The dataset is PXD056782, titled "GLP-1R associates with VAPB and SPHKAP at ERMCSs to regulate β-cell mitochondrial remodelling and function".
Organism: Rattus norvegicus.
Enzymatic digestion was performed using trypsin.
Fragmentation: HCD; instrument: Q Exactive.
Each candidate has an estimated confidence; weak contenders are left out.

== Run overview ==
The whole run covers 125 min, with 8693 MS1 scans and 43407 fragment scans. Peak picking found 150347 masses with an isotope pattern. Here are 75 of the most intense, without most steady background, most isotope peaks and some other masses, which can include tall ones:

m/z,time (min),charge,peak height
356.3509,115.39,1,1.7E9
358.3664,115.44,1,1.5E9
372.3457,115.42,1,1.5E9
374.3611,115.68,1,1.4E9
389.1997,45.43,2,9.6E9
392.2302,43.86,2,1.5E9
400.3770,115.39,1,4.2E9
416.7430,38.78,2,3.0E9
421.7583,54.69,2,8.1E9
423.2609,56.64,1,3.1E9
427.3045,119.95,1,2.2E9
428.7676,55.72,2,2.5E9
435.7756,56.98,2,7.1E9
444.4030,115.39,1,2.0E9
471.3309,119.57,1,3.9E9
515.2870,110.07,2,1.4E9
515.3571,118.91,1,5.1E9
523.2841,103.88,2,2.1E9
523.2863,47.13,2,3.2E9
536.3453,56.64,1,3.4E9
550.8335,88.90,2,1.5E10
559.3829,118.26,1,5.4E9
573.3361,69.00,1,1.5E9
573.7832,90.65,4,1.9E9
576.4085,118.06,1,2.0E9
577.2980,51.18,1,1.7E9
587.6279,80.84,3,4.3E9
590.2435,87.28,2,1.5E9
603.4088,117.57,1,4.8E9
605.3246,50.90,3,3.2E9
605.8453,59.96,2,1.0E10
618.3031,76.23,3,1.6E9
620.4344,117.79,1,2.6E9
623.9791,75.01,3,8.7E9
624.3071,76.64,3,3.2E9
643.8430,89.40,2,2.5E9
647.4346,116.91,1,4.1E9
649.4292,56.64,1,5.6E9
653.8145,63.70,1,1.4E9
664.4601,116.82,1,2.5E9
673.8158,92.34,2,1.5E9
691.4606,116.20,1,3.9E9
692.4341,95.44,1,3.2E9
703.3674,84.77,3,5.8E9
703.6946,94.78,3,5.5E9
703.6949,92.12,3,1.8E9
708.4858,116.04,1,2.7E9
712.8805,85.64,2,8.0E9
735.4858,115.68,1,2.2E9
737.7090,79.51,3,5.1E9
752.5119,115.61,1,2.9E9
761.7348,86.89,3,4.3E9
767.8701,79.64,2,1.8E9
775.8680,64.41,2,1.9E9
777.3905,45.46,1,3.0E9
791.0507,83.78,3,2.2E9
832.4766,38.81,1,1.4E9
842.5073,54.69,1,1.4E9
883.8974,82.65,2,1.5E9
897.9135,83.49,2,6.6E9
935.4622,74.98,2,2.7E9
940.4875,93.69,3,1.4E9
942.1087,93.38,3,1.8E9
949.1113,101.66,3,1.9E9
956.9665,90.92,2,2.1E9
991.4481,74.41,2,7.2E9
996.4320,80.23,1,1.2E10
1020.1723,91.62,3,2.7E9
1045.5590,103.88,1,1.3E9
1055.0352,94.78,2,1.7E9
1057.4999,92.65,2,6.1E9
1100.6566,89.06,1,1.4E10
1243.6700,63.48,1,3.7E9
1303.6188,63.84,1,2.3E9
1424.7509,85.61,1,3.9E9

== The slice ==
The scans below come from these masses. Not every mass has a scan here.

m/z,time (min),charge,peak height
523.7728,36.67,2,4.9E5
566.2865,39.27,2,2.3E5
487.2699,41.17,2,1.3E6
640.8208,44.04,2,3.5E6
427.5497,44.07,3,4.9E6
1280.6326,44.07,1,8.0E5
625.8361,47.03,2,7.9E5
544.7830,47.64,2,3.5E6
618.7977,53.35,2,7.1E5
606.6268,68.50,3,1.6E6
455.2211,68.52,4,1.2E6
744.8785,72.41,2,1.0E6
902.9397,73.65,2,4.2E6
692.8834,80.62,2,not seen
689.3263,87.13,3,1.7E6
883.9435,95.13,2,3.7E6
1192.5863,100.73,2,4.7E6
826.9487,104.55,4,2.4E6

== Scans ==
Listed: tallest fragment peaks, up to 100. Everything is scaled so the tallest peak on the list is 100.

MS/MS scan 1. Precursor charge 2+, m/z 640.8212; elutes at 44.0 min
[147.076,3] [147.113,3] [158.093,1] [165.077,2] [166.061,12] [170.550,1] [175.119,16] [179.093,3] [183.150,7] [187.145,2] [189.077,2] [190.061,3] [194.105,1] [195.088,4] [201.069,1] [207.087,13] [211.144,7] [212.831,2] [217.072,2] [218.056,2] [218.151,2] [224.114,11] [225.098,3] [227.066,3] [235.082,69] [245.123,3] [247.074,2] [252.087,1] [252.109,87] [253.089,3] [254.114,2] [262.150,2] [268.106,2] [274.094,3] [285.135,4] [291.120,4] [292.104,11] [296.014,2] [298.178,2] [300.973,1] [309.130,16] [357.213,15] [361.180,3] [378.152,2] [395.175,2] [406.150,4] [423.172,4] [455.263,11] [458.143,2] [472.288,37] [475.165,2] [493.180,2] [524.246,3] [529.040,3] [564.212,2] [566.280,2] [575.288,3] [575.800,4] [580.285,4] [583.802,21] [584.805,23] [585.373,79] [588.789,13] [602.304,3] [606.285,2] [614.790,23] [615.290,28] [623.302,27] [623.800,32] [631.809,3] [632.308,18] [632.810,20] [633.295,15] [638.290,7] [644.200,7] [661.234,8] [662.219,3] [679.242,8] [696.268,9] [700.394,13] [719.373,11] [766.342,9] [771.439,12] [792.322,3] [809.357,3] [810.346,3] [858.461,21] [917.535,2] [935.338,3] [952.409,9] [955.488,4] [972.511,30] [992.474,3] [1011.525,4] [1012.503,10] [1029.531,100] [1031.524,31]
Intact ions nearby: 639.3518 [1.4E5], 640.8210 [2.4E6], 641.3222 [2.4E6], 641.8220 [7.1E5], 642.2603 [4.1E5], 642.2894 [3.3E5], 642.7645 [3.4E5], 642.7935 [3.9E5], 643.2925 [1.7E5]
Peptide call: NHGNSADLPLSR
P(correct): 0.99
Peak labels:
y1-NH3: 158.093
y1: 175.119
int. LP-CO: 183.150
int. HG: 195.088
int. LP: 211.144
a2: 224.114
b2-NH3: 235.082
y2-NH3: 245.123
b2: 252.109
y2: 262.150
b6^2: 291.120
b3-NH3: 292.104
int. PLS: 298.178
b3: 309.130
b4-NH3: 406.150
b4: 423.172
y4-NH3: 455.263
y4: 472.288
b5-NH3: 493.180
b6-NH3: 564.212
y11-NH3^2: 575.288
y11^2: 583.802
y5: 585.373
prec-H2O^2: 631.809
prec-NH3^2: 632.308
prec-NH3^2 iso1: 632.810
b7-NH3: 679.242
b7: 696.268
y6: 700.394
y7: 771.439
b8-NH3: 792.322
b8: 809.357
y8: 858.461
y9-NH3: 955.488
y9: 972.511
y10-H2O: 1011.525
y10-NH3: 1012.503
y10: 1029.531

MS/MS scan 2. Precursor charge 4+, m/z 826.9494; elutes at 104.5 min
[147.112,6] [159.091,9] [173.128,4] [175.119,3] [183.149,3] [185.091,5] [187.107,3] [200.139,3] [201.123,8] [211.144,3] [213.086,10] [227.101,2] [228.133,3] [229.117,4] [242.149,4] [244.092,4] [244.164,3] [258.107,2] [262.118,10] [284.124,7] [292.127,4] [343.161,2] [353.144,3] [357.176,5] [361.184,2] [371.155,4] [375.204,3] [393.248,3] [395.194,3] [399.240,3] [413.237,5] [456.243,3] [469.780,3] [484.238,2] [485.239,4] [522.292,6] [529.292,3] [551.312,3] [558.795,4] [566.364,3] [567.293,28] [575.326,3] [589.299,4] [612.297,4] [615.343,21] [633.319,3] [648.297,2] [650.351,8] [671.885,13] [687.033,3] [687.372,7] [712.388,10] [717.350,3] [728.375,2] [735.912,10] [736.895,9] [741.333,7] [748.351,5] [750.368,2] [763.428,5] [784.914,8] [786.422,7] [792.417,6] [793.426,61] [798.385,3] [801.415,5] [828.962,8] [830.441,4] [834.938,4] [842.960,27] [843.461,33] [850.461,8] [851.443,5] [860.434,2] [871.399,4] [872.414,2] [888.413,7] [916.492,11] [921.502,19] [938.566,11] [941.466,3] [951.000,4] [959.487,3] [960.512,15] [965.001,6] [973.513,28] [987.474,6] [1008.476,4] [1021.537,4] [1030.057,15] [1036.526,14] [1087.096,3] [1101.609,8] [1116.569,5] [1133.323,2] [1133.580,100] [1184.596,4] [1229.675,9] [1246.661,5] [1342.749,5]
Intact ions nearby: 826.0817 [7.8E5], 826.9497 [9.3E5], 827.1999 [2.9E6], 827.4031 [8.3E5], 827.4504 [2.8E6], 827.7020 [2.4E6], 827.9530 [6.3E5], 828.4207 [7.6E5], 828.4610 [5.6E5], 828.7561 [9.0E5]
Peptide call: LPINHHIIYQLQDVFNLLPDASLQEFVK
P(correct): 0.99
Peak labels:
y1: 147.112
int. SL-CO: 173.128
a2: 183.149
int. PD-CO: 185.091
int. IN-CO: 200.139
int. SL: 201.123
b2: 211.144
int. PD: 213.086
int. IN: 228.133
int. QL: 242.149
int. QD: 244.092
int. QE: 258.107
int. FN: 262.118
int. PDA: 284.124
int. YQ: 292.127
int. QDV: 343.161
int. LQD: 357.176
int. VFN: 361.184
int. PDAS: 371.155
int. FNL: 375.204
y3: 393.248
b7^2: 413.237
int. LQDV: 456.243
b8^2: 469.780
int. PDASL: 484.238
y4: 522.292
b13^3: 529.292
b9^2: 551.312
y10^2: 567.293
b5: 575.326
int. PDASLQ: 612.297
b10^2: 615.343
y5-NH3: 633.319
y5: 650.351
b11^2: 671.885
b17^3: 687.033
b17^3 iso1: 687.372
b6: 712.388
b12^2: 735.912
y6: 763.428
b13-NH3^2: 784.914
b13^2: 793.426
b14^2: 842.960
b14^2 iso1: 843.461
y7: 850.461
b15^2: 916.492
y8: 921.502
b16-NH3^2: 965.001
b16^2: 973.513
b17-NH3^2: 1021.537
b17^2: 1030.057
y9: 1036.526
b9: 1101.609
y10: 1133.580
b10: 1229.675
y11: 1246.661
b11: 1342.749

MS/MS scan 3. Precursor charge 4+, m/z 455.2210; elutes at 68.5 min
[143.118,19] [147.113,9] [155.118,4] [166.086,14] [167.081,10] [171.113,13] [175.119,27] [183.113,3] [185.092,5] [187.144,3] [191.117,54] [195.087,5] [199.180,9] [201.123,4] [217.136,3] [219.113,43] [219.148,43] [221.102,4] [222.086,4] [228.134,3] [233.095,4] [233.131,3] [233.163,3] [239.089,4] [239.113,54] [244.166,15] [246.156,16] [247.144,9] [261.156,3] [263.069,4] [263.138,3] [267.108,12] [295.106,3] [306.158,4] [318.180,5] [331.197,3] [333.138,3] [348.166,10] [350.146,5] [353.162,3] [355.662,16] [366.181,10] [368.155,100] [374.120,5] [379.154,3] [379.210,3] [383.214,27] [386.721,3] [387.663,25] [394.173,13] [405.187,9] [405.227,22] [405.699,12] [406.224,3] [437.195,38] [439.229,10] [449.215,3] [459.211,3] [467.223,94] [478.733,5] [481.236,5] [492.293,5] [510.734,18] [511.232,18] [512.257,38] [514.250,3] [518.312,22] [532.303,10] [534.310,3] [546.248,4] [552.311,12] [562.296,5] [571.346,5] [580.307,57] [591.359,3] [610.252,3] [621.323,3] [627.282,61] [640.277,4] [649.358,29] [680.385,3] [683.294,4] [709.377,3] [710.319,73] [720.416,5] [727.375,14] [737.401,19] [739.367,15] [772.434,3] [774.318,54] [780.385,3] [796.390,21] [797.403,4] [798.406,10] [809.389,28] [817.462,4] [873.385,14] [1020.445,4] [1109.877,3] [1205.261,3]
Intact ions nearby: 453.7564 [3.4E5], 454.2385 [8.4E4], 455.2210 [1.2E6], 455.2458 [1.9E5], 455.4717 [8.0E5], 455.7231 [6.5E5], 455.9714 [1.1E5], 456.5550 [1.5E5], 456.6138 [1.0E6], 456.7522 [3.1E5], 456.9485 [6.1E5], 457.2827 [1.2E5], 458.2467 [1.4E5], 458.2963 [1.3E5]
Peptide call: THEVIFAFVM[Oxidation]DEHAR
P(correct): 0.99
Peak labels:
y1: 175.119
int. FA-CO: 191.117
int. FA: 219.113
int. FV-CO: 219.148
b2-H2O: 221.102
b2: 239.113
y2: 246.156
int. FV: 247.144
int. M[Oxidation]D: 263.069
int. HE: 267.108
int. AFV: 318.180
b3-H2O: 350.146
y6-CH4SO^2: 355.662
int. FAF: 366.181
b3: 368.155
y6-NH3^2: 379.154
y3: 383.214
y6^2: 387.663
y7^2: 437.195
a4: 439.229
b4-H2O: 449.215
b4: 467.223
y8-CH4SO^2: 478.733
y8^2: 510.734
y8^2 iso1: 511.232
y4: 512.257
y9-CH4SO^2: 514.250
y9^2: 546.248
a5: 552.311
b5-H2O: 562.296
b5: 580.307
y5-NH3: 610.252
y5: 627.282
y6-CH4SO: 710.319
b6: 727.375
y6: 774.318
b7: 798.406
y7-CH4SO: 809.389
y7: 873.385
y8: 1020.445

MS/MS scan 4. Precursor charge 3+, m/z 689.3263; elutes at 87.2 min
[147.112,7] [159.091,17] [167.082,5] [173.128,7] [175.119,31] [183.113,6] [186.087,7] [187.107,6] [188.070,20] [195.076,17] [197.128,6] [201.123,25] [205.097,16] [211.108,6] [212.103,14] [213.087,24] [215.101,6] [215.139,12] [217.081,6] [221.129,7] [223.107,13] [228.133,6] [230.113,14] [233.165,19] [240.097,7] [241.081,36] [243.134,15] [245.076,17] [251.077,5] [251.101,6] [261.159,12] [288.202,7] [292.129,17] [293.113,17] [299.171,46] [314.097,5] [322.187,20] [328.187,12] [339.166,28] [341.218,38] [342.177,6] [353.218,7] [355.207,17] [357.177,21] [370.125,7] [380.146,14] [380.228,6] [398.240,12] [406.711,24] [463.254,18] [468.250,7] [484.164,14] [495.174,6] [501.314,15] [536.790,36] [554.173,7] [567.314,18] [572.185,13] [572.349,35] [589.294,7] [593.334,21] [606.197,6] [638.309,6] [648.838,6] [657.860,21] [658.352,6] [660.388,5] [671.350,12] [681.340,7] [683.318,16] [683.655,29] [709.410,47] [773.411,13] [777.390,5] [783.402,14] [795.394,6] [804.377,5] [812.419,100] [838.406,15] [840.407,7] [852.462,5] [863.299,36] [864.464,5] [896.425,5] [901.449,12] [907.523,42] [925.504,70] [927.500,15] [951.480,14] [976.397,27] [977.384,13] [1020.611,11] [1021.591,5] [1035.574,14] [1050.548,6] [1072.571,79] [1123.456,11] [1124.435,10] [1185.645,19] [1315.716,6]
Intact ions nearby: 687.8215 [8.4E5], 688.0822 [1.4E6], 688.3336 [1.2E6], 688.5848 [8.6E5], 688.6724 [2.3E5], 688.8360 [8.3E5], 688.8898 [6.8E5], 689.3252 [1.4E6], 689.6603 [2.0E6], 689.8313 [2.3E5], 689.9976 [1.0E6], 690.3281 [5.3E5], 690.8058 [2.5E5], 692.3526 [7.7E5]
Peptide call: QEEDSYEIFICHANVIR
P(correct): 0.99
Peak labels:
y1: 175.119
int. AN: 186.087
int. EI-CO: 215.139
int. ED-CO: 217.081
int. SY-CO: 223.107
a2: 230.113
int. IF-CO: 233.165
b2-H2O: 240.097
b2-NH3: 241.081
int. EI: 243.134
int. ED: 245.076
int. SY: 251.101
int. IF: 261.159
y2: 288.202
int. YE: 293.113
y6^2: 355.207
b3-NH3: 370.125
int. SYE: 380.146
int. ANVI: 398.240
y7^2: 406.711
y8^2: 463.254
b4-H2O: 484.164
int. EDSY: 495.174
y4: 501.314
y9^2: 536.790
b5-NH3: 572.185
y5: 572.349
y10^2: 593.334
y11-H2O^2: 648.838
y11^2: 657.860
prec-H2O^3: 683.318
prec-NH3^3: 683.655
y6: 709.410
y7-NH3: 795.394
y7: 812.419
y14^2: 840.407
b7-H2O: 863.299
y15-NH3^2: 896.425
y8: 925.504
b8-H2O: 976.397
b8-NH3: 977.384
y9: 1072.571
b9-H2O: 1123.456
b9-NH3: 1124.435
y10: 1185.645

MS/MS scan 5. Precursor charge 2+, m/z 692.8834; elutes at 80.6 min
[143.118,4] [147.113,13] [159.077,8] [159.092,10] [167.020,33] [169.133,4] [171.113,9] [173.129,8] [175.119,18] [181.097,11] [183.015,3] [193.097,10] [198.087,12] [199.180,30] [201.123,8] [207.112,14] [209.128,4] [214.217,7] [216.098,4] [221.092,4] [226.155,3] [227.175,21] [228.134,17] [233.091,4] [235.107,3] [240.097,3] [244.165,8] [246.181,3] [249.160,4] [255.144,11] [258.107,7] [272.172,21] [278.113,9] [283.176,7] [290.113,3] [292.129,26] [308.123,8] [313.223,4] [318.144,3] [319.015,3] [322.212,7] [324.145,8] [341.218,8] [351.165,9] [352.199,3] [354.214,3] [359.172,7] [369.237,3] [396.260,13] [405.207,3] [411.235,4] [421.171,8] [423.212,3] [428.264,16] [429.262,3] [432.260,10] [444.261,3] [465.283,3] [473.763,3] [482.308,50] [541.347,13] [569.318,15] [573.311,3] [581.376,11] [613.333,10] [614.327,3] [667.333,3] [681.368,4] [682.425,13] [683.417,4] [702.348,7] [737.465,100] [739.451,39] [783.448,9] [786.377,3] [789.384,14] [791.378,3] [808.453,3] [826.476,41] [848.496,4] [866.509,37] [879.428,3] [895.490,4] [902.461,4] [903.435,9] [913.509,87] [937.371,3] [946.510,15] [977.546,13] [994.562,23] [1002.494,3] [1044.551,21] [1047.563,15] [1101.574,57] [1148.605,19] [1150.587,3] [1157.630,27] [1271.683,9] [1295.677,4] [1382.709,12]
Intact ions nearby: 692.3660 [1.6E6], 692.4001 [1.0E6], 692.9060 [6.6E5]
Peptide call: LGLGMSSGTVPIPR
P(correct): 0.99
Peak labels:
a2: 143.118
b2: 171.113
y1: 175.119
int. GLG: 228.134
y2-NH3: 255.144
y2: 272.172
a4: 313.223
b4: 341.218
int. GLGM: 359.172
y4-NH3: 465.283
y4: 482.308
y5: 581.376
y6: 682.425
y7: 739.451
b9-H2O: 786.377
y8: 826.476
y9: 913.509
y10: 1044.551
y11: 1101.574
y13: 1271.683

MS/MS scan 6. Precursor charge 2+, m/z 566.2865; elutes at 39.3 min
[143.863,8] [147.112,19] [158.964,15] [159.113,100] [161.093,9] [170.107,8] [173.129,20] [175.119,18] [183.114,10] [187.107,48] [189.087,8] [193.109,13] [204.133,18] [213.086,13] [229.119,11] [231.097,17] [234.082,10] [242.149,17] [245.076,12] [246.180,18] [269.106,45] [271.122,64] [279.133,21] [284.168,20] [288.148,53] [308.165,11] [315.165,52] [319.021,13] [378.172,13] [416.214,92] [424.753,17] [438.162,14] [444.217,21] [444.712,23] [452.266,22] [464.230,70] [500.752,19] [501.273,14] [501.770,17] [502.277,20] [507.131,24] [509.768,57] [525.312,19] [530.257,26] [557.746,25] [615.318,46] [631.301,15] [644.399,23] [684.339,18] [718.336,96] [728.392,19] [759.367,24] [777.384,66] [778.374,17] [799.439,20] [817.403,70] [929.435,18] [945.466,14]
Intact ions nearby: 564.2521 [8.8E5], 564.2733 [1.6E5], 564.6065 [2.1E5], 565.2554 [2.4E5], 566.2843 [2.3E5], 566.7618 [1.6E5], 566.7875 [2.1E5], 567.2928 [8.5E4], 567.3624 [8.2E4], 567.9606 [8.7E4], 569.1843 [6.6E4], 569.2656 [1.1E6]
Peptide call: SVQVSTNPDGK
P(correct): 0.99
Peak labels:
y1: 147.112
a2: 159.113
b2: 187.107
y2: 204.133
b3: 315.165
y4: 416.214
y9-H2O^2: 464.230
y5: 530.257
y6: 631.301
y7: 718.336
y8: 817.403
y9: 945.466

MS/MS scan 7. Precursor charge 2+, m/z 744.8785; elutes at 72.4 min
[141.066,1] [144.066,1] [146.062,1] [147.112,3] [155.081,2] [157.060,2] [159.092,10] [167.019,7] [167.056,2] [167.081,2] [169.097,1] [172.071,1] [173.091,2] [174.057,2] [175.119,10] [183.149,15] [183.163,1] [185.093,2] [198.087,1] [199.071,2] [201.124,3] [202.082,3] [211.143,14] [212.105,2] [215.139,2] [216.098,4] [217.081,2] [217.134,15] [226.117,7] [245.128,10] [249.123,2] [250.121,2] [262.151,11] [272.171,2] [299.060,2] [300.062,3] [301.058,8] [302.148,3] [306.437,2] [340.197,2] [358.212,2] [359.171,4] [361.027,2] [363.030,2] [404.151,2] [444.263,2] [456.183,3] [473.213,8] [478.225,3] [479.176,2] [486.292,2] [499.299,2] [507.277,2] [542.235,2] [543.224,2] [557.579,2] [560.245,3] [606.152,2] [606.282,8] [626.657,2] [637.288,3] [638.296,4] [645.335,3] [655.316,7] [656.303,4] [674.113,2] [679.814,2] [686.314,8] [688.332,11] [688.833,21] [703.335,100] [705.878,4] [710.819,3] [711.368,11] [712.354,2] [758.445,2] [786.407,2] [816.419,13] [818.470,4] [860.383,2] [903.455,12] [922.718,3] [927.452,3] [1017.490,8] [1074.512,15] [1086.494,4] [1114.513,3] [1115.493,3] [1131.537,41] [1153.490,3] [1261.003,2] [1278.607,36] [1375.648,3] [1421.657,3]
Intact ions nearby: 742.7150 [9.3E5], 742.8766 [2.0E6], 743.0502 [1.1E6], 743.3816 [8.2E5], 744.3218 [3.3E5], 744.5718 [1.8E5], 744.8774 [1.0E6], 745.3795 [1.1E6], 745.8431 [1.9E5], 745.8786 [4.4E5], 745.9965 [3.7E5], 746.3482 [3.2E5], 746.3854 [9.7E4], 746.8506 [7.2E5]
Peptide call: LPFGGNSLPGASESR
P(correct): 0.99
Peak labels:
int. PG: 155.081
int. GN: 172.071
y1: 175.119
a2: 183.149
int. GAS-H2O: 198.087
int. SE-H2O: 199.071
int. SL: 201.124
int. NS: 202.082
b2: 211.143
int. GAS: 216.098
int. SE: 217.081
int. PF-CO: 217.134
int. PGA: 226.117
int. PF: 245.128
y2: 262.151
int. PFG: 302.148
b3-H2O: 340.197
b3: 358.212
int. PFGG: 359.171
int. PFGGN: 473.213
y4: 478.225
int. PFGGNS: 560.245
y6: 606.282
b7-H2O: 655.316
b7-NH3: 656.303
y14-NH3^2: 679.814
y7-NH3: 686.314
y14^2: 688.332
y7: 703.335
b8: 786.407
y8: 816.419
y9: 903.455
y10: 1017.490
y11: 1074.512
y12-NH3: 1114.513
y12: 1131.537
y13: 1278.607
y14: 1375.648

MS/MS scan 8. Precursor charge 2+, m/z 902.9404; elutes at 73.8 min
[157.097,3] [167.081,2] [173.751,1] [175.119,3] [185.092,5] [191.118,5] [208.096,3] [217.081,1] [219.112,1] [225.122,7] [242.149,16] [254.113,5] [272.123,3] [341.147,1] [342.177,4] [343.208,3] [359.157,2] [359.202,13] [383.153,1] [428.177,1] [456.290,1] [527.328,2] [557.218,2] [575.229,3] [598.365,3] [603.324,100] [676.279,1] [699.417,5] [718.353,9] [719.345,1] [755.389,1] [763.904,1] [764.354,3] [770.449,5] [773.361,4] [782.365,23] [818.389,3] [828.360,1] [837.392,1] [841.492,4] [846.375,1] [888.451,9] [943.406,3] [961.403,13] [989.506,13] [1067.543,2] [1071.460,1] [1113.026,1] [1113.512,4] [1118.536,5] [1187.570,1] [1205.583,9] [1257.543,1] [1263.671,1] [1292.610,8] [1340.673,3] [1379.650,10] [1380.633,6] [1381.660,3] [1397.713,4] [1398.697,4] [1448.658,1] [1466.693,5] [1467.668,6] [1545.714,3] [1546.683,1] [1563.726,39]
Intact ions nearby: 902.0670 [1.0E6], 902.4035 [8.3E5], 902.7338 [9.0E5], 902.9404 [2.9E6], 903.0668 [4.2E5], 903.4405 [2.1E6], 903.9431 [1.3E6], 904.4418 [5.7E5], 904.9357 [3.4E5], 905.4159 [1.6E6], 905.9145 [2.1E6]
Peptide call: LQPSSSSETGLDPFPSR
P(correct): 0.99
Peak labels:
int. PS-CO: 157.097
int. PS-H2O: 167.081
y1: 175.119
int. PS: 185.092
int. SE: 217.081
b2-NH3: 225.122
b2: 242.149
int. PSS-H2O: 254.113
int. PSS: 272.123
y3-NH3: 342.177
int. PSSS: 359.157
y3: 359.202
int. PSSSSE: 575.229
y5: 603.324
y6: 718.353
y15-H2O^2: 773.361
y15^2: 782.365
y16-H2O^2: 837.392
y8: 888.451
y9: 989.506
y10: 1118.536
y11-H2O: 1187.570
y11: 1205.583
y12: 1292.610
y13: 1379.650
y14-H2O: 1448.658
y14: 1466.693
y15-H2O: 1545.714
y15-NH3: 1546.683
y15: 1563.726

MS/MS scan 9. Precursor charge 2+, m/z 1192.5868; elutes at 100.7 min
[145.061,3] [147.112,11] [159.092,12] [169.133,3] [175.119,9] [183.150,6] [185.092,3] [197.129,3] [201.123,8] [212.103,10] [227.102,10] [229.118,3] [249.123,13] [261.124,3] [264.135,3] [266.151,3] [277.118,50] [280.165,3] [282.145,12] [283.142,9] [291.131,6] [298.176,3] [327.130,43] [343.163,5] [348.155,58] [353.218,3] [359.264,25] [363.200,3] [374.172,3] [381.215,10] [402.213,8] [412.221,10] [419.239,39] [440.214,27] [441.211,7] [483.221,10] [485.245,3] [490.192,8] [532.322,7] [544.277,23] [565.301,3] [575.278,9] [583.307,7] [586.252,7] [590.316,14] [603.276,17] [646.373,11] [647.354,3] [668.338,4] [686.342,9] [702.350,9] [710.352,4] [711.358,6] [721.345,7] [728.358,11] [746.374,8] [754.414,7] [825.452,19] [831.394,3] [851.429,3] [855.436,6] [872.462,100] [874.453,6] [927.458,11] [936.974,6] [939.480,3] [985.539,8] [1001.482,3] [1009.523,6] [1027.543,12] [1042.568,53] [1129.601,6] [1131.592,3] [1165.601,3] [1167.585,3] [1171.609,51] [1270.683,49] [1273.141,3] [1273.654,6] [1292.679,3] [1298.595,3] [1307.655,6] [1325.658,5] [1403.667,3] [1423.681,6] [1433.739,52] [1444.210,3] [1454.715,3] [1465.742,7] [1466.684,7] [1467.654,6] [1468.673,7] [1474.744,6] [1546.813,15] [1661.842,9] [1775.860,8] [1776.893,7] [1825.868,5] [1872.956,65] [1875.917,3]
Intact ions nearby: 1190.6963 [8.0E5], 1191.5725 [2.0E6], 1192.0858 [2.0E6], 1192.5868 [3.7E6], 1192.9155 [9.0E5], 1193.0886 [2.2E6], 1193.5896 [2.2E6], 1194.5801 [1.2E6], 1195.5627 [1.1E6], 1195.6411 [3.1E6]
Peptide call: no peptide assigned

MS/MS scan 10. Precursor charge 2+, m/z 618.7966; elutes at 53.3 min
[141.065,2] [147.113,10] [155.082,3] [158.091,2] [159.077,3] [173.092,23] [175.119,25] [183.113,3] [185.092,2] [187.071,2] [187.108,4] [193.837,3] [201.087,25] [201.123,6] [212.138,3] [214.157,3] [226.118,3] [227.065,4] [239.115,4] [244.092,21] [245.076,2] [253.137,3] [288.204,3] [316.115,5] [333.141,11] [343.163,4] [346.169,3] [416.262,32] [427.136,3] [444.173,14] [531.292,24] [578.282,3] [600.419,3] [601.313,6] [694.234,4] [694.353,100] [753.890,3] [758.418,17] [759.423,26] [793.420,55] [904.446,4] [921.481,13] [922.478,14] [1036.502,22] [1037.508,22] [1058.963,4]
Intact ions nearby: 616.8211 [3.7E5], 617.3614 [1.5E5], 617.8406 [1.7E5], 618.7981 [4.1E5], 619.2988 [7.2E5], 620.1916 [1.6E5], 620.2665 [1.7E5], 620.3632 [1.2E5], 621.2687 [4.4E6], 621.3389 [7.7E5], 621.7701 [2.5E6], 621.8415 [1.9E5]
Peptide call: AEDQVYDAAVR
P(correct): 0.99
Peak labels:
y1-NH3: 158.091
int. DA-CO: 159.077
a2: 173.092
y1: 175.119
int. DA: 187.071
b2: 201.087
int. ED-H2O: 227.065
int. DQ: 244.092
int. ED: 245.076
b3: 316.115
int. DQV: 343.163
y4: 416.262
b4: 444.173
y5: 531.292
y6: 694.353
y7: 793.420
y8-NH3: 904.446
y8: 921.481
y8 iso1: 922.478
y9: 1036.502
y9 iso1: 1037.508

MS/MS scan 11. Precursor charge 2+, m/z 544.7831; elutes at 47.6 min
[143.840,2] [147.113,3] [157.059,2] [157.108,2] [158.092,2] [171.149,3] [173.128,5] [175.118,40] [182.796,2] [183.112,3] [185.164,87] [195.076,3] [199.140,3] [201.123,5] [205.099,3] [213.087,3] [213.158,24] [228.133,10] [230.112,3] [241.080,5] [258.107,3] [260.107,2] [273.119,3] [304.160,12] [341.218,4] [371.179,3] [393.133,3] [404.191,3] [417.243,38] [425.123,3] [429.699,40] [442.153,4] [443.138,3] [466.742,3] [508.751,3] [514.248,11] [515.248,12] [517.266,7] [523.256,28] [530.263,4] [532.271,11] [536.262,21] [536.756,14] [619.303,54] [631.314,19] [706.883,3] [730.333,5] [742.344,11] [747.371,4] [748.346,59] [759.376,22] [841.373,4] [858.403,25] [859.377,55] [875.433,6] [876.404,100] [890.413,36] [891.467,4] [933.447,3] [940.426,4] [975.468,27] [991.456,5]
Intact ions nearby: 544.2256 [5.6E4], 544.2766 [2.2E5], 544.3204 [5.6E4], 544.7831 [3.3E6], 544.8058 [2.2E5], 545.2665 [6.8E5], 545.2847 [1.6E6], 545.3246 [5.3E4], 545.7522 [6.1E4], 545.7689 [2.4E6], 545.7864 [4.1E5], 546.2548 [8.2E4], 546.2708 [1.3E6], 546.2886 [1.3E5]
Peptide call: IVQESDLER
P(correct): 0.99
Peak labels:
y1-H2O: 157.108
y1-NH3: 158.092
y1: 175.118
a2: 185.164
b2: 213.158
int. VQ: 228.133
int. QE-CO: 230.112
int. QE: 258.107
y2: 304.160
b3: 341.218
y3: 417.243
y7-H2O^2: 429.699
y4-NH3: 515.248
y4: 532.271
y5: 619.303
y6-H2O: 730.333
y6: 748.346
y7-NH3: 859.377
y7: 876.404
y8: 975.468

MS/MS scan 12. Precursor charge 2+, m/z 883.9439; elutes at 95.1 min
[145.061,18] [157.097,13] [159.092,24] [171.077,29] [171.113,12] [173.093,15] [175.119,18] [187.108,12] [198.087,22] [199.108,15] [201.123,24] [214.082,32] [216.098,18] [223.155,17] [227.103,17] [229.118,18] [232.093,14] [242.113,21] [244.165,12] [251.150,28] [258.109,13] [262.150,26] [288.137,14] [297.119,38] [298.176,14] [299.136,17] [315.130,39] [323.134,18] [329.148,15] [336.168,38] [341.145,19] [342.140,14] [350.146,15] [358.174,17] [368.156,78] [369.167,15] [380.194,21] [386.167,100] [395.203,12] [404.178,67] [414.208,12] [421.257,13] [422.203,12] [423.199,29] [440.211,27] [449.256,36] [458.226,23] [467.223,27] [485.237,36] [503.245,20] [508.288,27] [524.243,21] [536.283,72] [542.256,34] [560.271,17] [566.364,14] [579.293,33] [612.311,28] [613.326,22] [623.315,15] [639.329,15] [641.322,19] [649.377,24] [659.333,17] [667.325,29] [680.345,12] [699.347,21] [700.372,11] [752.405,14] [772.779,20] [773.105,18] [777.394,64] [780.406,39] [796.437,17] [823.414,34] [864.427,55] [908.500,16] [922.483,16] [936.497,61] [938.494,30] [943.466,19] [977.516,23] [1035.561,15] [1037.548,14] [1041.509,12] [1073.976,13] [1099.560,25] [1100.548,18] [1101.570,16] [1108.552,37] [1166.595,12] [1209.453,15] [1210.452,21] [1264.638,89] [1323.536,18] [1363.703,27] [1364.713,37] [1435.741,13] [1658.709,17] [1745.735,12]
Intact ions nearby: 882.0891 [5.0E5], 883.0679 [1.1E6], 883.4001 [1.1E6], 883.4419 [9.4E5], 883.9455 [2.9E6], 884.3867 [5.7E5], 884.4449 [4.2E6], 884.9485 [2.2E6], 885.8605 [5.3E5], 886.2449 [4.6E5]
Peptide call: SGSTAVGVMISPTHIYF
P(correct): 0.99
Peak labels:
b2: 145.061
b3-H2O: 214.082
b3: 232.093
int. GVM: 288.137
int. ISP: 298.176
b4-H2O: 315.130
y2: 329.148
int. PTH: 336.168
b5-H2O: 386.167
b5: 404.178
int. SPTH: 423.199
b6-H2O: 485.237
b6: 503.245
b7-H2O: 542.256
b7: 560.271
y4: 579.293
int. PTHIY: 612.311
b8-H2O: 641.322
b8: 659.333
y5: 680.345
y6: 777.394
y7: 864.427
y8: 977.516
y9: 1108.552
y11: 1264.638
y12: 1363.703
y12 iso1: 1364.713

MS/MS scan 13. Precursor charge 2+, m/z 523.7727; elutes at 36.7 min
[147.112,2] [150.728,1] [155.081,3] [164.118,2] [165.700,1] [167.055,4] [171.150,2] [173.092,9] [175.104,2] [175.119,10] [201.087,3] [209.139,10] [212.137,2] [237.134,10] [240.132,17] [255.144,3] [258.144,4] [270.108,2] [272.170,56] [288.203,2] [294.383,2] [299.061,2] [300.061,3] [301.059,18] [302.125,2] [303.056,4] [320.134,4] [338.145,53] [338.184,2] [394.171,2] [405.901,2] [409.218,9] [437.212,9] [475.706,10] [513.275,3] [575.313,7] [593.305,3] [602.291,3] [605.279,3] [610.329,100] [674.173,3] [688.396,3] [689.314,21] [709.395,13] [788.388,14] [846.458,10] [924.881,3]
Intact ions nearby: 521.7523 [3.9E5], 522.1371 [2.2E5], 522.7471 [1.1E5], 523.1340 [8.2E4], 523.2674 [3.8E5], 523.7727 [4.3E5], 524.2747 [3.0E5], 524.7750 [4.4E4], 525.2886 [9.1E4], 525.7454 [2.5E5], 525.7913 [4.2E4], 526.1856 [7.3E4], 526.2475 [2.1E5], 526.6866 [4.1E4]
Peptide call: AEHVPSGPPR
P(correct): 0.99
Peak labels:
int. GP: 155.081
a2: 173.092
y1: 175.119
b2: 201.087
int. HV-CO: 209.139
int. HV: 237.134
y2-NH3: 255.144
y2: 272.170
b3-H2O: 320.134
b3: 338.145
y4-NH3: 409.218
b4: 437.212
y5: 513.275
y6-NH3: 593.305
y6: 610.329
y7: 709.395
y8: 846.458

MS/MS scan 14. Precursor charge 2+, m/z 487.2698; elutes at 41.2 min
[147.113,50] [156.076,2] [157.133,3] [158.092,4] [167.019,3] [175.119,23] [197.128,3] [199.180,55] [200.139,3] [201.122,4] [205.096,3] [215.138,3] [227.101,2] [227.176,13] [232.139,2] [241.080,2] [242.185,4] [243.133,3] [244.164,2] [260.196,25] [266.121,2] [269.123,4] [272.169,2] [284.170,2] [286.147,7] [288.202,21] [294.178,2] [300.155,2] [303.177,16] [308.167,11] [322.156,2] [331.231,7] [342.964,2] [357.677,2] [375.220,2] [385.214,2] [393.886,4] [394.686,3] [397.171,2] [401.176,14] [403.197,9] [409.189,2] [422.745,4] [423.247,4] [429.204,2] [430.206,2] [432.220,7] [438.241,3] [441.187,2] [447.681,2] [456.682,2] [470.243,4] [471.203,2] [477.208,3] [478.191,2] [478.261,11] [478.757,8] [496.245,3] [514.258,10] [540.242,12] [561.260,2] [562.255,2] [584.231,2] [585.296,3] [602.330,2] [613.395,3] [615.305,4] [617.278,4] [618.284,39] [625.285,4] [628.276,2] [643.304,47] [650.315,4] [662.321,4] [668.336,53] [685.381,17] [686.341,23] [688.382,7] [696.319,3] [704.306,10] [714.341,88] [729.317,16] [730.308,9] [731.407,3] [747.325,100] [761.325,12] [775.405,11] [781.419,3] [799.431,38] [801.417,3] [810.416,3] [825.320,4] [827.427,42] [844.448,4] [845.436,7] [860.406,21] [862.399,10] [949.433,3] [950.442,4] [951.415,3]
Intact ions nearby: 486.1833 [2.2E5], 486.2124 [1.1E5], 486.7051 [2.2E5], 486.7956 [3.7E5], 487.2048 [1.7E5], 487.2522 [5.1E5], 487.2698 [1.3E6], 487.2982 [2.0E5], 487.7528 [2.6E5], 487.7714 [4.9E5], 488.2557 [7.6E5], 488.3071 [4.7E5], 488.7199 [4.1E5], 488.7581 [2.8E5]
Peptide call: ERDIEALK
P(correct): 0.99
Peak labels:
y1: 147.113
y2-H2O: 242.185
y2: 260.196
b2-NH3: 269.123
b2: 286.147
b5^2: 322.156
y3: 331.231
b6^2: 357.677
b3: 401.176
y7^2: 422.745
y7^2 iso1: 423.247
prec-H2O^2: 478.261
prec-NH3^2: 478.757
b4-H2O: 496.245
b4: 514.258
a5: 615.305
b5-H2O: 625.285
b5: 643.304
a6: 686.341
y6: 688.382
b6-H2O: 696.319
b6: 714.341
a7: 799.431
b7: 827.427

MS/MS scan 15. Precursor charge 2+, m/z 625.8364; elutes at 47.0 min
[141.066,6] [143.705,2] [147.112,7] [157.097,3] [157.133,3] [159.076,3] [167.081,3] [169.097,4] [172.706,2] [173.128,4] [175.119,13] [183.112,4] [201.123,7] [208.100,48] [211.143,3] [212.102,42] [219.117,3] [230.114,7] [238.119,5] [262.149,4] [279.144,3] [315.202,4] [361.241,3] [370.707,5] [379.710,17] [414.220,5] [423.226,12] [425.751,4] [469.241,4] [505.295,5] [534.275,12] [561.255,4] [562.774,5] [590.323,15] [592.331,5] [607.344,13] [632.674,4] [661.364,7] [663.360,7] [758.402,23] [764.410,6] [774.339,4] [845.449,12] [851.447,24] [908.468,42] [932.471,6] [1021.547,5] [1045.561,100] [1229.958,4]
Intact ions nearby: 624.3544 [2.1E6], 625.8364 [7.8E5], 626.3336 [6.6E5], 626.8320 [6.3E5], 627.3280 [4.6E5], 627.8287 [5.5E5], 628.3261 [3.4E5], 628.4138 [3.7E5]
Peptide call: GTALGSTASGSITK
P(correct): 0.90
Peak labels:
b2-H2O: 141.066
y1: 147.112
b2: 159.076
b3-H2O: 212.102
b3: 230.114
y3: 361.241
b6-H2O: 469.241
y5: 505.295
y6: 592.331
y7: 663.360
y8: 764.410
y9: 851.447
y10: 908.468
y11: 1021.547

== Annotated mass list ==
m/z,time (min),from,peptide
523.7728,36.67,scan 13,AEHVPSGPPR
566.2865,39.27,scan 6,SVQVSTNPDGK
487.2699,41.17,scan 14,ERDIEALK
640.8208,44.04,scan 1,NHGNSADLPLSR
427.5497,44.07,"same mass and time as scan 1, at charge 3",NHGNSADLPLSR
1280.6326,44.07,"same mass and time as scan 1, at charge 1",NHGNSADLPLSR
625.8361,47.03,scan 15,GTALGSTASGSITK
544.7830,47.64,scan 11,IVQESDLER
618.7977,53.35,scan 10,AEDQVYDAAVR
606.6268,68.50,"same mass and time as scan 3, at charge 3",THEVIFAFVM[Oxidation]DEHAR
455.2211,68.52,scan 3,THEVIFAFVM[Oxidation]DEHAR
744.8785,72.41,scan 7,LPFGGNSLPGASESR
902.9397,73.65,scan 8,LQPSSSSETGLDPFPSR
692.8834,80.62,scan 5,LGLGMSSGTVPIPR
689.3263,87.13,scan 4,QEEDSYEIFICHANVIR
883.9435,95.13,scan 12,SGSTAVGVMISPTHIYF
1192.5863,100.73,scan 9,unknown
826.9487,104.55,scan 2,LPINHHIIYQLQDVFNLLPDASLQEFVK